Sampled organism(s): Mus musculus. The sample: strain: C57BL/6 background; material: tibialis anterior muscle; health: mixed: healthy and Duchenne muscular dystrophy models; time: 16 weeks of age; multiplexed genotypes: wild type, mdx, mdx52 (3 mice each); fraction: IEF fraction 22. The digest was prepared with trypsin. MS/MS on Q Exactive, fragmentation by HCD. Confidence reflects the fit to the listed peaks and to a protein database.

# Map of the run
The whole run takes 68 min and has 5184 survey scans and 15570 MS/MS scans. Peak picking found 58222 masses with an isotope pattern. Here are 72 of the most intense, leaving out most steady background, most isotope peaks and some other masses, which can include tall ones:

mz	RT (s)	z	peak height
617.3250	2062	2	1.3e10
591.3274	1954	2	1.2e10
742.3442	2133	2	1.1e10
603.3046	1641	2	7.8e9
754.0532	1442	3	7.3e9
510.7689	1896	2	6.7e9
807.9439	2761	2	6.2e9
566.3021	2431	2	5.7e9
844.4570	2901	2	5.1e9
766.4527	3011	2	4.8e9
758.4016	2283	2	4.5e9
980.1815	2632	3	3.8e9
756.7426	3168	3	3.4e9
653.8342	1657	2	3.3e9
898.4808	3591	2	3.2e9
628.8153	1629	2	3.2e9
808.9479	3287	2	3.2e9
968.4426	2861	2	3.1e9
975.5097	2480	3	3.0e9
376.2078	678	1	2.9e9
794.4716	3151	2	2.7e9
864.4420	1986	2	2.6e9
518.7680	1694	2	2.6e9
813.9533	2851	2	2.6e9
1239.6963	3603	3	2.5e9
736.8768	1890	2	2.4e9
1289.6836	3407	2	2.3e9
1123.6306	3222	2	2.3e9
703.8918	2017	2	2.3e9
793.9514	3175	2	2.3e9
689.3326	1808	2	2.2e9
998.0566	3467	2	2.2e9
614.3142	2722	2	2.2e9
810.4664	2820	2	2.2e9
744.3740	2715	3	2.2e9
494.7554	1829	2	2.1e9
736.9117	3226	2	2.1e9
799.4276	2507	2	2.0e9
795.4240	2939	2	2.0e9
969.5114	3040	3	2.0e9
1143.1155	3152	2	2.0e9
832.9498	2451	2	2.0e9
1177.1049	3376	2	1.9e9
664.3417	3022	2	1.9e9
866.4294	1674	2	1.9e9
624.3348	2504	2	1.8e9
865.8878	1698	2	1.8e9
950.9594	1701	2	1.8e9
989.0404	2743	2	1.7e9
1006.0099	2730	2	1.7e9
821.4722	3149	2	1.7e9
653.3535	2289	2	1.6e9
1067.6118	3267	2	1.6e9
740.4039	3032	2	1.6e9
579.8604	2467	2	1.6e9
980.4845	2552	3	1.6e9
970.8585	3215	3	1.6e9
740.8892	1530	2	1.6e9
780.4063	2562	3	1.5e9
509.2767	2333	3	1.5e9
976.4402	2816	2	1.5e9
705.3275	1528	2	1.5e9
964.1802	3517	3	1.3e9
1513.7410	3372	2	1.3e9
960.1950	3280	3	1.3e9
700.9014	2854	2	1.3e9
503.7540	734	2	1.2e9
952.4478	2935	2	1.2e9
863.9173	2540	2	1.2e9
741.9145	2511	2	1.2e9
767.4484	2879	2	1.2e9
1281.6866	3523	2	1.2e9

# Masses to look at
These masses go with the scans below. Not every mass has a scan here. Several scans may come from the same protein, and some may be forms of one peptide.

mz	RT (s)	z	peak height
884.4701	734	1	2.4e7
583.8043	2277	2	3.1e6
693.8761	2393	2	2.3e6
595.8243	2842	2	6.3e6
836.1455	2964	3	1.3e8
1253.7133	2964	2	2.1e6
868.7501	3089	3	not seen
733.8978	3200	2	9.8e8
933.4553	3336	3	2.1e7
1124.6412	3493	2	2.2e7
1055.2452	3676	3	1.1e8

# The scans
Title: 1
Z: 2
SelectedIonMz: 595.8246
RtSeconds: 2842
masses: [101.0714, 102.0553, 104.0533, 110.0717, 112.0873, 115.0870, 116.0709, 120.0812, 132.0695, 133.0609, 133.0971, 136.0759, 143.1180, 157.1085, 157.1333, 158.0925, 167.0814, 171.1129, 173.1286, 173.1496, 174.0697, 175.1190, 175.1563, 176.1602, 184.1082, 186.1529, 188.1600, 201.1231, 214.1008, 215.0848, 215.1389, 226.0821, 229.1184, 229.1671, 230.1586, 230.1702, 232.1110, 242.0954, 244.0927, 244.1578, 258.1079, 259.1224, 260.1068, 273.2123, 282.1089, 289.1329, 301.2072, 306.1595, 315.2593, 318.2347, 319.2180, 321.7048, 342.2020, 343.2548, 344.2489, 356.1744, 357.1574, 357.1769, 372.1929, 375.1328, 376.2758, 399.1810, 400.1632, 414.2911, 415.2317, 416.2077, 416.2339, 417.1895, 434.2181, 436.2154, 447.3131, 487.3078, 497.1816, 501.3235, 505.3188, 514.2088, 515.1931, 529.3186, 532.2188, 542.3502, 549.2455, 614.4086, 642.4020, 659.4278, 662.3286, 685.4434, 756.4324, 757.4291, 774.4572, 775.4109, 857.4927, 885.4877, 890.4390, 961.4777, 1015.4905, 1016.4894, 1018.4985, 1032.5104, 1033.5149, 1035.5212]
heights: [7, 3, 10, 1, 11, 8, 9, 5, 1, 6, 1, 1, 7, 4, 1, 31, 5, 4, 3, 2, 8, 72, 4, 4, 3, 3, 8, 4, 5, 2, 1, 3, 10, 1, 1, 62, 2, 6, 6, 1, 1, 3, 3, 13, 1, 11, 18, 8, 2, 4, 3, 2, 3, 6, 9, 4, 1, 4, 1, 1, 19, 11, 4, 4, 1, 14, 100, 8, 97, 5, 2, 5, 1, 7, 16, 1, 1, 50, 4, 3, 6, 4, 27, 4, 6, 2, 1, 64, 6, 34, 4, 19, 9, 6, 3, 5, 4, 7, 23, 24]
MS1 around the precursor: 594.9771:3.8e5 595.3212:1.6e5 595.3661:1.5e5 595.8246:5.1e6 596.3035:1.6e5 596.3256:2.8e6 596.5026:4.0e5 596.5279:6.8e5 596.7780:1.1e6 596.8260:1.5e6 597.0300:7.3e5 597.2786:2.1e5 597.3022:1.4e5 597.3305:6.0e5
Top candidate: [TMT6plex]-ADILDQMR, very high, 99%
Source protein: Aspartoacylase (Aspa, Q8R3P0)
Peak identities: {"101.0714": "imm(Q)", "104.0533": "imm(M)", "112.0873": "imm(R-17)", "157.1085": "y_1-18", "158.0925": "y_1-17", "175.1190": "y_1", "201.1231": "internal DI-28", "229.1184": "internal DI", "230.1702": "whole tag", "232.1110": "internal QM-28", "244.0927": "internal DQ", "260.1068": "internal QM", "273.2123": "a_1", "289.1329": "y_2-17", "301.2072": "b_1", "306.1595": "y_2", "342.2020": "internal DIL", "357.1769": "internal LDQ", "375.1328": "internal DQM", "416.2077": "y_3-18", "416.2339": "b_2", "417.1895": "y_3-17", "434.2181": "y_3", "501.3235": "a_3", "529.3186": "b_3", "532.2188": "y_4-17", "549.2455": "y_4", "614.4086": "a_4", "642.4020": "b_4", "662.3286": "y_5", "757.4291": "b_5", "775.4109": "y_6", "857.4927": "a_6", "885.4877": "b_6", "890.4390": "y_7"}

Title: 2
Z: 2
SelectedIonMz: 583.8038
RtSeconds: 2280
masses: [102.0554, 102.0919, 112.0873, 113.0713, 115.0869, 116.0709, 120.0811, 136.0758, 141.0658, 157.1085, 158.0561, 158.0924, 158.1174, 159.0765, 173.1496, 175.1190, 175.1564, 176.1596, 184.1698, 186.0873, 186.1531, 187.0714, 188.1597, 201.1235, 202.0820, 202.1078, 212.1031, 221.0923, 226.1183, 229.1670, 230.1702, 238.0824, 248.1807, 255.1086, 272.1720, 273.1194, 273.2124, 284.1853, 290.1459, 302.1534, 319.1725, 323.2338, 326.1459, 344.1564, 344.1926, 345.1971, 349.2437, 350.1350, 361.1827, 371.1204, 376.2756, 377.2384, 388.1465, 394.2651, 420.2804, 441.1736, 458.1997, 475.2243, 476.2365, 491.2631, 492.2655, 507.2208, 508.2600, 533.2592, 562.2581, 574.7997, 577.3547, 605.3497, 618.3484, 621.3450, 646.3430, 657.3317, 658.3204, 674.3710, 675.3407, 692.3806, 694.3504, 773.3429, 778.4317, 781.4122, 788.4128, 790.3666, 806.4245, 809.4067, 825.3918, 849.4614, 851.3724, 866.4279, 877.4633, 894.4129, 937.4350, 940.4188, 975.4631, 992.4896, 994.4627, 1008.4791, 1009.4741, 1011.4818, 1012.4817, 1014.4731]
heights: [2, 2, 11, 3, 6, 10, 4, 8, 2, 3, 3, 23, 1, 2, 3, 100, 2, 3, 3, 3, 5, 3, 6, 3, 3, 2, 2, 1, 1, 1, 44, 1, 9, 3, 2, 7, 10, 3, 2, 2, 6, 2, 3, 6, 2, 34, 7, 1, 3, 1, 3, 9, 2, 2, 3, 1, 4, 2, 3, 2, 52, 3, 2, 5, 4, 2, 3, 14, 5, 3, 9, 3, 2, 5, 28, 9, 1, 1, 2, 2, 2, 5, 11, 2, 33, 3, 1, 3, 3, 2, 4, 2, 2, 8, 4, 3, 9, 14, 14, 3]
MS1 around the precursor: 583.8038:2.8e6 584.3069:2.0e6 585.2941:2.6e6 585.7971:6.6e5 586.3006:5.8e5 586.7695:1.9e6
Top candidate: [TMT6plex]-FDISNADR, very high, 99%
Source protein: Creatine kinase M-type (Ckm, P07310)
Peak identities: {"112.0873": "imm(R-17)", "120.0811": "imm(F)", "157.1085": "y_1-18", "158.0924": "y_1-17", "159.0765": "internal AD-28", "175.1190": "y_1", "186.0873": "internal NA", "187.0714": "internal AD", "201.1235": "internal IS", "202.0820": "internal SN", "230.1702": "whole tag", "273.1194": "y_2-17", "290.1459": "y_2", "344.1564": "y_3-17", "349.2437": "a_1", "361.1827": "y_3", "377.2384": "b_1", "388.1465": "internal SNAD", "458.1997": "y_4-17", "475.2243": "y_4", "492.2655": "b_2", "562.2581": "y_5", "574.7997": "precursor-18(2+)", "577.3547": "a_3", "605.3497": "b_3", "657.3317": "y_6-18", "658.3204": "y_6-17", "674.3710": "b_4-18", "675.3407": "y_6", "692.3806": "b_4", "773.3429": "y_7-17", "778.4317": "a_5", "788.4128": "b_5-18", "790.3666": "y_7", "806.4245": "b_5", "849.4614": "a_6", "877.4633": "b_6", "975.4631": "b_7-17", "992.4896": "b_7"}

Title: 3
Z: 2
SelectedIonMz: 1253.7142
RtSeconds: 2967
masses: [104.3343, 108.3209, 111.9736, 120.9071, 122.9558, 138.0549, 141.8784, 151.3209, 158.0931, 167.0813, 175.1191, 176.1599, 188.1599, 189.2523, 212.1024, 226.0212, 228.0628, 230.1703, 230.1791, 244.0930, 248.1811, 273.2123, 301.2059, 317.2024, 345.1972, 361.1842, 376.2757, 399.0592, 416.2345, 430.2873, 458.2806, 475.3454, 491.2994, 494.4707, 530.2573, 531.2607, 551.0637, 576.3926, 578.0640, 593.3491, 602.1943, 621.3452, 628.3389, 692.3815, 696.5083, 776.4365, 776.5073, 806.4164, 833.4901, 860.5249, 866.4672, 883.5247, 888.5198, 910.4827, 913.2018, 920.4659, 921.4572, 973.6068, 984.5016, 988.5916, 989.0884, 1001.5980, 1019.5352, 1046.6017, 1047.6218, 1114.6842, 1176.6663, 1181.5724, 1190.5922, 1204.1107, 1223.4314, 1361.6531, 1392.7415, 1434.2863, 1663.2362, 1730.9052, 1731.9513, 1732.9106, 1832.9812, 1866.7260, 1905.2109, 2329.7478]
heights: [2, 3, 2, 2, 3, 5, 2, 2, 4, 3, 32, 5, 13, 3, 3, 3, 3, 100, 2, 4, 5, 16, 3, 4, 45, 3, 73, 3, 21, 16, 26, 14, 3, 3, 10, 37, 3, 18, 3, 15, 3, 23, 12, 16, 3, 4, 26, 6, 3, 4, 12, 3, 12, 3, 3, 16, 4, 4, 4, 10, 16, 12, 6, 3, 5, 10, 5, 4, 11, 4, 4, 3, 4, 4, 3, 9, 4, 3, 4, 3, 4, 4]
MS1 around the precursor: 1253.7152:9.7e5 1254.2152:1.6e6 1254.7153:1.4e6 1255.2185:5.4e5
Top candidate: [TMT6plex]-ADDK[TMT6plex]LISEEGVDSLTVK[TMT6plex], very high, 99%
Source protein: Mitochondrial proton/calcium exchanger protein (Letm1, Q9Z2I0)
Peak identities: {"230.1703": "whole tag", "273.2123": "a_1", "301.2059": "b_1", "376.2757": "y_1", "416.2345": "b_2", "475.3454": "y_2", "531.2607": "b_3", "576.3926": "y_3", "776.5073": "y_5", "860.5249": "a_4", "888.5198": "b_4", "973.6068": "a_5", "988.5916": "y_14(2+)", "989.0884": "y_14(2+) isotope", "1001.5980": "b_5", "1047.6218": "y_8", "1114.6842": "b_6", "1176.6663": "y_9", "1392.7415": "y_11", "1730.9052": "b_12"}

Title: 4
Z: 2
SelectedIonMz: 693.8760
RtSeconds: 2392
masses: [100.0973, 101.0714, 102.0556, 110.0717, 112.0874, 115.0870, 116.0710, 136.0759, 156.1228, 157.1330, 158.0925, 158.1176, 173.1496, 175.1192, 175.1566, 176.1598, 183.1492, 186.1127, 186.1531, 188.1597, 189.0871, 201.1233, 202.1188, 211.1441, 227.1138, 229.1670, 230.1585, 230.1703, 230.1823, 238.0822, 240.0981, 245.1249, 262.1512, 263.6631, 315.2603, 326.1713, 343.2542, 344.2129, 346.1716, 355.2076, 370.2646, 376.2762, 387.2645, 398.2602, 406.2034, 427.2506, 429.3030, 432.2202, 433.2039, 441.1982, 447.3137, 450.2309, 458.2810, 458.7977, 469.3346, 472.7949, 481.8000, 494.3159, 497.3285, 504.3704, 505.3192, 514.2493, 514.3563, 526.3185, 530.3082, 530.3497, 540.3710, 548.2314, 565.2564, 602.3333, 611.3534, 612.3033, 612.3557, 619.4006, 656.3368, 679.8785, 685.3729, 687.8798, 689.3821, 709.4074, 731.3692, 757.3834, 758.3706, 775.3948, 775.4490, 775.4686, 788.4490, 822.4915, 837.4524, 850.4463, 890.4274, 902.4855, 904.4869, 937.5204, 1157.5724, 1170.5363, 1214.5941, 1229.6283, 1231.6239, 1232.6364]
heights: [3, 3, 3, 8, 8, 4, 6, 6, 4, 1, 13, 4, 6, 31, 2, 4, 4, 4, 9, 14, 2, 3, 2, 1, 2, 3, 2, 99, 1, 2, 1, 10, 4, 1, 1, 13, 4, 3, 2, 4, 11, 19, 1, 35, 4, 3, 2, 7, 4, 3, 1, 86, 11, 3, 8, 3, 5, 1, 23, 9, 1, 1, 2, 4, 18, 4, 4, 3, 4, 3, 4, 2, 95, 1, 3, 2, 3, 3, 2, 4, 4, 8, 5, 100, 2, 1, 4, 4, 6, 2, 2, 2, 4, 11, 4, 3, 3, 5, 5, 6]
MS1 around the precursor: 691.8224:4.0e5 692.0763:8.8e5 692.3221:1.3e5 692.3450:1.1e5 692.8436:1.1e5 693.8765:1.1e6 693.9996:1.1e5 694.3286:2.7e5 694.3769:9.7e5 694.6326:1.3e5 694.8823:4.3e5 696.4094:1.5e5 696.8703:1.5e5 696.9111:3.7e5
Top candidate: [TMT6plex]-PAVDPLDSTSR, very high, 99%
Source protein: ATP synthase F(1) complex catalytic subunit beta, mitochondrial (Atp5f1b, P56480)
Peak identities: {"112.0874": "imm(R-17)", "158.0925": "y_1-17", "175.1192": "y_1", "183.1492": "internal PL-28", "189.0871": "internal ST", "211.1441": "internal PL", "230.1703": "whole tag", "245.1249": "y_2-17", "262.1512": "y_2", "326.1713": "internal DPL", "346.1716": "y_3-17", "370.2646": "a_2", "398.2602": "b_2", "432.2202": "y_4-18", "433.2039": "y_4-17", "441.1982": "internal DPLD", "450.2309": "y_4", "469.3346": "a_3", "497.3285": "b_3", "514.2493": "internal PLDST", "548.2314": "y_5-17", "565.2564": "y_5", "612.3557": "b_4", "709.4074": "b_5", "757.3834": "y_7-18", "758.3706": "y_7-17", "775.3948": "y_7", "822.4915": "b_6", "890.4274": "y_8", "937.5204": "b_7"}

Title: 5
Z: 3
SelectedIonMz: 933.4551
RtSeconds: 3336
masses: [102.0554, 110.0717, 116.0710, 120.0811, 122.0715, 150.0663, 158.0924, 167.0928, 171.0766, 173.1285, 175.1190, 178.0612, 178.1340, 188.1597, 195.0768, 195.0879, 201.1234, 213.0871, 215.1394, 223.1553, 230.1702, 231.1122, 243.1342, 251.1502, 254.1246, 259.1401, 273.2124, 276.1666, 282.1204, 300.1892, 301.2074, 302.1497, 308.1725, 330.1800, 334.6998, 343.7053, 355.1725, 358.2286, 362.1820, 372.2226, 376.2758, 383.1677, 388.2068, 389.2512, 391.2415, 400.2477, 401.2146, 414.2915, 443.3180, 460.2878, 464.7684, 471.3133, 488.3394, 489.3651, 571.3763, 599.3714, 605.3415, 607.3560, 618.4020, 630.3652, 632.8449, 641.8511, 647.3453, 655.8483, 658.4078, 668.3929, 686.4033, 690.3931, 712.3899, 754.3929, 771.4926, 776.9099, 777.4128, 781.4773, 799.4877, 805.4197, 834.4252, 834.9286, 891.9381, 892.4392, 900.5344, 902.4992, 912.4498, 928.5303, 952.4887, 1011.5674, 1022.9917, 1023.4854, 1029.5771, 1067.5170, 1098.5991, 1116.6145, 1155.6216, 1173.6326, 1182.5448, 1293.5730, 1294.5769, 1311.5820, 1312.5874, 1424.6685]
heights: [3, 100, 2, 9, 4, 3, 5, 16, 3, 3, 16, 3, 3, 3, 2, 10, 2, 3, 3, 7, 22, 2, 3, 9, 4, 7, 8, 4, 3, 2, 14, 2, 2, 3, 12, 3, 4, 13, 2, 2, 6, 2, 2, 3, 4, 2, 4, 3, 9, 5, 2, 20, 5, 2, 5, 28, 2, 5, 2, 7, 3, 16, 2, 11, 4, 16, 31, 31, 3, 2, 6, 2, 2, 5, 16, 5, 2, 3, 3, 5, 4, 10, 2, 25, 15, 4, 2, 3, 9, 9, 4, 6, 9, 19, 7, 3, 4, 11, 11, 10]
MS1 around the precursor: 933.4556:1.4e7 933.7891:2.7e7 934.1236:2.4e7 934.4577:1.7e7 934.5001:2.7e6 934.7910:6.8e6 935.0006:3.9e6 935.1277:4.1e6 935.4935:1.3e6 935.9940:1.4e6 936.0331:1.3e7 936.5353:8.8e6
Top candidate: [TMT6plex]-AGLQSLETSGHLEDDFDM[Oxidation]FALTR, very high, 99%
Source protein: Target of Myb1 membrane trafficking protein (Tom1, O88746)
Peak identities: {"102.0554": "imm(E)", "110.0717": "imm(H)", "120.0811": "imm(F)", "158.0924": "y_1-17", "167.0928": "internal GH-28", "173.1285": "internal SL-28", "175.1190": "y_1", "195.0879": "internal GH", "201.1234": "internal SL", "215.1394": "internal LT", "223.1553": "internal HL-28", "230.1702": "whole tag", "243.1342": "internal LE", "251.1502": "internal HL", "259.1401": "y_2-17", "273.2124": "a_1", "276.1666": "y_2", "282.1204": "internal SGH", "301.2074": "b_1", "308.1725": "internal GHL", "358.2286": "b_2", "372.2226": "y_3-17", "383.1677": "internal TSGH", "389.2512": "y_3", "443.3180": "a_3", "460.2878": "y_4", "471.3133": "b_3", "571.3763": "a_4", "599.3714": "b_4", "607.3560": "y_5", "655.8483": "b_11(2+)", "658.4078": "a_5", "668.3929": "b_5-18", "686.4033": "b_5", "690.3931": "y_6-64", "712.3899": "b_12(2+)", "754.3929": "y_6", "771.4926": "a_6", "776.9099": "b_13(2+)", "777.4128": "b_13(2+) isotope", "781.4773": "b_6-18", "799.4877": "b_6", "805.4197": "y_7-64", "834.4252": "b_14(2+)", "834.9286": "b_14(2+) isotope", "891.9381": "b_15(2+)", "892.4392": "b_15(2+) isotope", "900.5344": "a_7", "928.5303": "b_7", "952.4887": "y_8-64", "1011.5674": "b_8-18", "1022.9917": "b_17(2+)", "1023.4854": "b_17(2+) isotope", "1029.5771": "b_8", "1067.5170": "y_9-64", "1098.5991": "b_9-18", "1116.6145": "b_9", "1155.6216": "b_10-18", "1173.6326": "b_10", "1182.5448": "y_10-64", "1311.5820": "y_11-64", "1312.5874": "y_11-64 isotope", "1424.6685": "y_12-64"}

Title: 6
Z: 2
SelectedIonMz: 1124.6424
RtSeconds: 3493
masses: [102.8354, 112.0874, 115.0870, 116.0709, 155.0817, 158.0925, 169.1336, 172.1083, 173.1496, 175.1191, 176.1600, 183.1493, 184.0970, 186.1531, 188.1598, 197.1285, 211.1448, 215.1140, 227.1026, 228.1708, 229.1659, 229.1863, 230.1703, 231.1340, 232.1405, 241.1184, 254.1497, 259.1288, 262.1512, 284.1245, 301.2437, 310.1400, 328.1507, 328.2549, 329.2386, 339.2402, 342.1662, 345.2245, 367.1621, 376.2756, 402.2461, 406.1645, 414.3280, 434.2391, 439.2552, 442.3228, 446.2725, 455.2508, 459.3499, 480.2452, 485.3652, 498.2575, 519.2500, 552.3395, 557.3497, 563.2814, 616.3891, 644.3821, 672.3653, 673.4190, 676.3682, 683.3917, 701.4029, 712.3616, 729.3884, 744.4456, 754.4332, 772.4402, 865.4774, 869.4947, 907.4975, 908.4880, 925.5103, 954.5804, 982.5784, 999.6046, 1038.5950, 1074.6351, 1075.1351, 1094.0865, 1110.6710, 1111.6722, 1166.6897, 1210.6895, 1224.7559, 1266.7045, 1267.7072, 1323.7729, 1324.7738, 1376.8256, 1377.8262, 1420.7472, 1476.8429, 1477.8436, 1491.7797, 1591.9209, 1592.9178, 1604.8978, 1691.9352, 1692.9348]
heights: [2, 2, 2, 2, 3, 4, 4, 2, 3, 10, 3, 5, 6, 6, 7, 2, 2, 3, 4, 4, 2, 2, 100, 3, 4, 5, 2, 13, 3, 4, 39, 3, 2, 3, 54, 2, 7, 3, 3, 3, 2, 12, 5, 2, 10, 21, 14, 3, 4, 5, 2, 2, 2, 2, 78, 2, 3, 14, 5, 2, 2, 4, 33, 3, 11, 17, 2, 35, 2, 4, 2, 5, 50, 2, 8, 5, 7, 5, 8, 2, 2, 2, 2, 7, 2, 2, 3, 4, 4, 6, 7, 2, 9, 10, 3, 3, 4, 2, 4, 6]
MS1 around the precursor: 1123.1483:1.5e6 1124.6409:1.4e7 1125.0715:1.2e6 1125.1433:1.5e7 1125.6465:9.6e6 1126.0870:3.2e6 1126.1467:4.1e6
Top candidate: [TMT6plex]-VLDSGAPIK[Succinyl]IPVGPETLGR, high, 90%
Source protein: ATP synthase F(1) complex catalytic subunit beta, mitochondrial (Atp5f1b, P56480)
Peak identities: {"112.0874": "imm(R-17)", "155.0817": "internal GP", "158.0925": "y_1-17", "169.1336": "internal PV-28", "175.1191": "y_1", "183.1493": "internal PI-28", "197.1285": "internal PV", "211.1448": "internal PI", "215.1140": "y_2-17", "227.1026": "internal PE", "230.1703": "whole tag", "232.1405": "y_2", "254.1497": "internal PVG", "284.1245": "internal GPE", "301.2437": "a_1", "310.1400": "internal PET-18", "328.1507": "internal PET", "329.2386": "b_1", "345.2245": "y_3", "414.3280": "a_2", "439.2552": "internal PIK[Succinyl]", "442.3228": "b_2", "446.2725": "y_4", "480.2452": "internal PVGPE", "498.2575": "internal PETLG", "552.3395": "internal PIK[Succinyl]I", "557.3497": "b_3", "616.3891": "a_4", "644.3821": "b_4", "672.3653": "y_6", "683.3917": "b_5-18", "701.4029": "b_5", "712.3616": "y_7-17", "729.3884": "y_7", "744.4456": "a_6", "754.4332": "b_6-18", "772.4402": "b_6", "869.4947": "b_7", "907.4975": "y_9-18", "908.4880": "y_9-17", "925.5103": "y_9", "954.5804": "a_8", "982.5784": "b_8", "1038.5950": "y_10", "1210.6895": "b_9", "1266.7045": "y_11", "1267.7072": "y_11 isotope", "1323.7729": "b_10", "1324.7738": "b_10 isotope", "1476.8429": "y_13", "1477.8436": "y_13 isotope", "1604.8978": "y_15", "1691.9352": "y_16", "1692.9348": "y_16 isotope"}

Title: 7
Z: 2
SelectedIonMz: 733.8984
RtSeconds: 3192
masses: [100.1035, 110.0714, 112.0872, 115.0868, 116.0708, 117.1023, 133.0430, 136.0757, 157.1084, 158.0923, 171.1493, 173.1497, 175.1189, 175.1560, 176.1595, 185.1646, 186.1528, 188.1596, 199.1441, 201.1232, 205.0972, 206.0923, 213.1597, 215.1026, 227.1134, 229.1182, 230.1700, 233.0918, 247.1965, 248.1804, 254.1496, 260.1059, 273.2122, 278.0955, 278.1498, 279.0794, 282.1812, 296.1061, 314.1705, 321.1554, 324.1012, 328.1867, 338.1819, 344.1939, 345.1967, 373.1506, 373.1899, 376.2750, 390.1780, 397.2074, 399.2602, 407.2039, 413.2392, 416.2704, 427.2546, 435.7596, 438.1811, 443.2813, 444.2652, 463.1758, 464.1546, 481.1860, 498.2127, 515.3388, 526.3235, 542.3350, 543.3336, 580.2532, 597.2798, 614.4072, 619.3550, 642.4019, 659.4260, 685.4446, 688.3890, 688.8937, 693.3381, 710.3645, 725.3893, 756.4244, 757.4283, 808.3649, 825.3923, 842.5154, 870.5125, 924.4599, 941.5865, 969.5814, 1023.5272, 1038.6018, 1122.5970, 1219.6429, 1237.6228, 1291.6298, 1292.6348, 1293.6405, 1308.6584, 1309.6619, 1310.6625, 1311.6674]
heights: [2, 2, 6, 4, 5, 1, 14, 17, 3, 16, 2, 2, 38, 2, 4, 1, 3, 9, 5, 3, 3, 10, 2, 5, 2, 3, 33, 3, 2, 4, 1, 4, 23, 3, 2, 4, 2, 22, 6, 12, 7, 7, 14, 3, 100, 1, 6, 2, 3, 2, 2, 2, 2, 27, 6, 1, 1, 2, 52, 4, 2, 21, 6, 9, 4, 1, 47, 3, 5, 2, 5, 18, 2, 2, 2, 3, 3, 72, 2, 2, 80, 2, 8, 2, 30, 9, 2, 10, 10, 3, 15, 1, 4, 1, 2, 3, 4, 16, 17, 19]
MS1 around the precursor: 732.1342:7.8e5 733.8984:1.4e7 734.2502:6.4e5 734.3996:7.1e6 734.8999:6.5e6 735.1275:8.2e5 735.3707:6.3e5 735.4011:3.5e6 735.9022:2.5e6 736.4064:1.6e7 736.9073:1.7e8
Top candidate: [TMT6plex]-DVVVDLVC[Carbamidomethyl]YR, very high, 99%
Source protein: 2-oxoglutarate dehydrogenase complex component E1 (Ogdh, Q60597)
Peak identities: {"112.0872": "imm(R-17)", "133.0430": "imm(C(cam))", "136.0757": "imm(Y)", "157.1084": "y_1-18", "158.0923": "y_1-17", "171.1493": "internal VV-28", "175.1189": "y_1", "185.1646": "internal LV-28", "199.1441": "internal VV", "201.1232": "internal DL-28", "213.1597": "internal LV", "215.1026": "internal VD", "229.1182": "internal DL", "230.1700": "whole tag", "260.1059": "internal VC[Carbamidomethyl]", "296.1061": "internal C[Carbamidomethyl]Y-28", "314.1705": "internal VVD", "321.1554": "y_2-17", "324.1012": "internal C[Carbamidomethyl]Y", "328.1867": "internal VDL", "338.1819": "y_2", "345.1967": "b_1", "373.1899": "internal LVC[Carbamidomethyl]", "413.2392": "internal VVVD", "416.2704": "a_2", "427.2546": "internal VVDL", "444.2652": "b_2", "481.1860": "y_3-17", "498.2127": "y_3", "515.3388": "a_3", "543.3336": "b_3", "580.2532": "y_4-17", "597.2798": "y_4", "614.4072": "a_4", "642.4019": "b_4", "693.3381": "y_5-17", "710.3645": "y_5", "725.3893": "precursor-17(2+)", "757.4283": "b_5", "808.3649": "y_6-17", "825.3923": "y_6", "842.5154": "a_6", "870.5125": "b_6", "924.4599": "y_7", "941.5865": "a_7", "969.5814": "b_7", "1023.5272": "y_8", "1122.5970": "y_9"}

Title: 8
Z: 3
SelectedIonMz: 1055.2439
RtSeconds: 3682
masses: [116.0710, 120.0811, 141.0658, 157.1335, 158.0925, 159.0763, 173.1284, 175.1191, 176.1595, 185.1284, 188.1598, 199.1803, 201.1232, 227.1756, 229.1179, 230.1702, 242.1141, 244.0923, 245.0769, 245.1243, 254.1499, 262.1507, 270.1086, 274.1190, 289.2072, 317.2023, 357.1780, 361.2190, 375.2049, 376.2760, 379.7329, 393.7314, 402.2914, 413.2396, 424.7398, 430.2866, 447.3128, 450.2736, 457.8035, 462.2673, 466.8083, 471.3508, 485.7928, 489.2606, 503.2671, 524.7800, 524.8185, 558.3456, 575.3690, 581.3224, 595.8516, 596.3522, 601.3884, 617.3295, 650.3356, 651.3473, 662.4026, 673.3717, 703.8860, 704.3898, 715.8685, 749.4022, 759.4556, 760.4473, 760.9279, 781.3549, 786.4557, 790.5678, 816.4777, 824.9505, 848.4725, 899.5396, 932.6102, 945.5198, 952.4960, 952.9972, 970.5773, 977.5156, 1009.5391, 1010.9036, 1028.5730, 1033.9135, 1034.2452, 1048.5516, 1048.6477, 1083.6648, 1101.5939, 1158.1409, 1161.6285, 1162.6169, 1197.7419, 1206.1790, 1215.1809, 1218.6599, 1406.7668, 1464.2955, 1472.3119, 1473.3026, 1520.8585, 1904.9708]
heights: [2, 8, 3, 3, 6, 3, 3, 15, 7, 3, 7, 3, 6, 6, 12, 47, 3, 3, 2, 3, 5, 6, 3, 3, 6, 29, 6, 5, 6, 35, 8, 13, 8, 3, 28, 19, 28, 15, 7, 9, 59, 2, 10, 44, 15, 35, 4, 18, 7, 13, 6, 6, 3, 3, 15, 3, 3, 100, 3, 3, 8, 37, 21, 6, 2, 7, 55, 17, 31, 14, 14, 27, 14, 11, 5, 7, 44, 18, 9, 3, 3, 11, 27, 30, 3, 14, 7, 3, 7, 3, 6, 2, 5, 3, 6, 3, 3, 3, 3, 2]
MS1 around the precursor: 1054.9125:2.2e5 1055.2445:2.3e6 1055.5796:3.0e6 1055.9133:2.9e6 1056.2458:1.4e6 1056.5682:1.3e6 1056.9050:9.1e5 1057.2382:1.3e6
Top candidate: [TMT6plex]-SLQDIIAILGM[Oxidation]DELSEE[Methyl]DK[TMT6plex]LTVSR, low, 60% / [TMT6plex]-SLQDIIAILGM[Oxidation]DELSE[Methyl]EDK[TMT6plex]LTVSR, very low, 15% / [TMT6plex]-SLQDIIAILGM[Oxidation]DELSEED[Methyl]K[TMT6plex]LTVSR, very low, 15%
These differ only in where the modification sits.
Source protein: ATP synthase F(1) complex catalytic subunit beta, mitochondrial (Atp5f1b, P56480)
Peak identities for the leading candidate: {"158.0925": "y_1-17", "175.1191": "y_1", "230.1702": "whole tag", "245.1243": "y_2-17", "262.1507": "y_2", "289.2072": "a_1", "317.2023": "b_1", "357.1780": "internal LQD", "361.2190": "y_3", "402.2914": "a_2", "413.2396": "internal DIIA", "430.2866": "b_2", "457.8035": "y_6-18(2+)", "462.2673": "y_4", "466.8083": "y_6(2+)", "558.3456": "b_3", "595.8516": "y_8(2+)", "596.3522": "y_8(2+) isotope", "673.3717": "b_4", "703.8860": "y_10(2+)", "704.3898": "y_10(2+) isotope", "786.4557": "b_5", "824.9505": "y_12(2+)", "899.5396": "b_6", "932.6102": "y_6", "970.5773": "b_7", "1033.9135": "precursor-64(3+)", "1034.2452": "precursor-64(3+) isotope", "1083.6648": "b_8", "1406.7668": "y_10"}

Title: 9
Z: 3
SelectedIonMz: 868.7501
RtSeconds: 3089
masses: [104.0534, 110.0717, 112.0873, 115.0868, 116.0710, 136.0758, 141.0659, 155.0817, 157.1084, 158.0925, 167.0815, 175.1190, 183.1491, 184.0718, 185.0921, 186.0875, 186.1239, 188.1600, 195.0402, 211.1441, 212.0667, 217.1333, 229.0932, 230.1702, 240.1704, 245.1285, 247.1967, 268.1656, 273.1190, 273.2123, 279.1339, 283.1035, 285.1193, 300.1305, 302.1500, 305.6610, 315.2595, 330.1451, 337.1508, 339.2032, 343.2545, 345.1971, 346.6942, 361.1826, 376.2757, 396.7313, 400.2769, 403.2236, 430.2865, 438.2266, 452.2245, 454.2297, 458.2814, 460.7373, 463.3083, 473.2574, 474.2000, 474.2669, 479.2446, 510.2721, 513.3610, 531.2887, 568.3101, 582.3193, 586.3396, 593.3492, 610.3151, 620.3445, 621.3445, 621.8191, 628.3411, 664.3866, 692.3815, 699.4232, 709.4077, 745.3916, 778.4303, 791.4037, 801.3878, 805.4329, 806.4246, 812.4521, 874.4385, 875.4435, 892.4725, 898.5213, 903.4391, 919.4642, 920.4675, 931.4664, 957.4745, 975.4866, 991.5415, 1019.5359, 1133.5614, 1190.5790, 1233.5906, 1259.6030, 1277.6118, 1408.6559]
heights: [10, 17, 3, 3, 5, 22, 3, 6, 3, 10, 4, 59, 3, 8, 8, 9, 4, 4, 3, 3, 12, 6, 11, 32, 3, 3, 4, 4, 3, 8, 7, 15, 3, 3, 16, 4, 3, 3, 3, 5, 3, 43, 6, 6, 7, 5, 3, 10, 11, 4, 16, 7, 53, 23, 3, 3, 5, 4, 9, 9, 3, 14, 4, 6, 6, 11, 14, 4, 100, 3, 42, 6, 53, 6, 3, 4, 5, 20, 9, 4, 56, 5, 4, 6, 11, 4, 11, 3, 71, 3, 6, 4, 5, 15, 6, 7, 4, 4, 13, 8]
Top candidate: [TMT6plex]-DLYANNVLSGGTTM[Oxidation]YPGIADRM, very low, 35% / [TMT6plex]-DLYANNVLSGGTTMYP[Oxidation]GIADRM, very low, 15%
These differ only in where the modification sits.
Source protein: Actin, aortic smooth muscle (Acta2, P62737) (or a close relative), if the peptide is right
Peak identities for the leading candidate: {"104.0534": "imm(M)", "112.0873": "imm(R-17)", "136.0758": "imm(Y)", "155.0817": "internal PG", "158.0925": "internal AN-28", "186.0875": "internal AN", "229.0932": "internal NN", "230.1702": "whole tag", "268.1656": "internal PGI", "300.1305": "internal ANN", "339.2032": "internal PGIA", "345.1971": "b_1", "430.2865": "a_2", "454.2297": "internal PGIAD", "458.2814": "b_2", "593.3492": "a_3", "621.3445": "b_3", "664.3866": "a_4", "692.3815": "b_4", "778.4303": "a_5", "806.4246": "b_5", "892.4725": "a_6", "903.4391": "b_6-17", "920.4675": "b_6", "991.5415": "a_7", "1019.5359": "b_7", "1408.6559": "y_14-64"}

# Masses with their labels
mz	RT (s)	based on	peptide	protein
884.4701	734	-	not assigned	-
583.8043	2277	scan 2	[TMT6plex]-FDISNADR	Ckm
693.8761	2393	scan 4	[TMT6plex]-PAVDPLDSTSR	Atp5f1b
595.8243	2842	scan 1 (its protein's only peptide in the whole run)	[TMT6plex]-ADILDQMR	Aspa (rests on one peptide)
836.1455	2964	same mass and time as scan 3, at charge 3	[TMT6plex]-ADDK[TMT6plex]LISEEGVDSLTVK[TMT6plex]	Letm1
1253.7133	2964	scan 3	[TMT6plex]-ADDK[TMT6plex]LISEEGVDSLTVK[TMT6plex]	Letm1
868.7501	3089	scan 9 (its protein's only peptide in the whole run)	[TMT6plex]-DLYANNVLSGGTTM[Oxidation]YPGIADRM (only a guess)	Acta2 (or a close relative), if the peptide is right (rests on one peptide)
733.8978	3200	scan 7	[TMT6plex]-DVVVDLVC[Carbamidomethyl]YR	Ogdh
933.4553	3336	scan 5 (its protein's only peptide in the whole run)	[TMT6plex]-AGLQSLETSGHLEDDFDM[Oxidation]FALTR	Tom1 (rests on one peptide)
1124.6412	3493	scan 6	[TMT6plex]-VLDSGAPIK[Succinyl]IPVGPETLGR	Atp5f1b
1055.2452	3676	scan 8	[TMT6plex]-SLQDIIAILGM[Oxidation]DELSEE[Methyl]DK[TMT6plex]LTVSR (site uncertain)	Atp5f1b

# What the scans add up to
- Scans 4, 6 and 8: 3 peptides of ATP synthase F(1) complex catalytic subunit beta, mitochondrial (Atp5f1b, P56480). These scans cover residues 125-143, 396-406 and 433-456 of its 529 residues.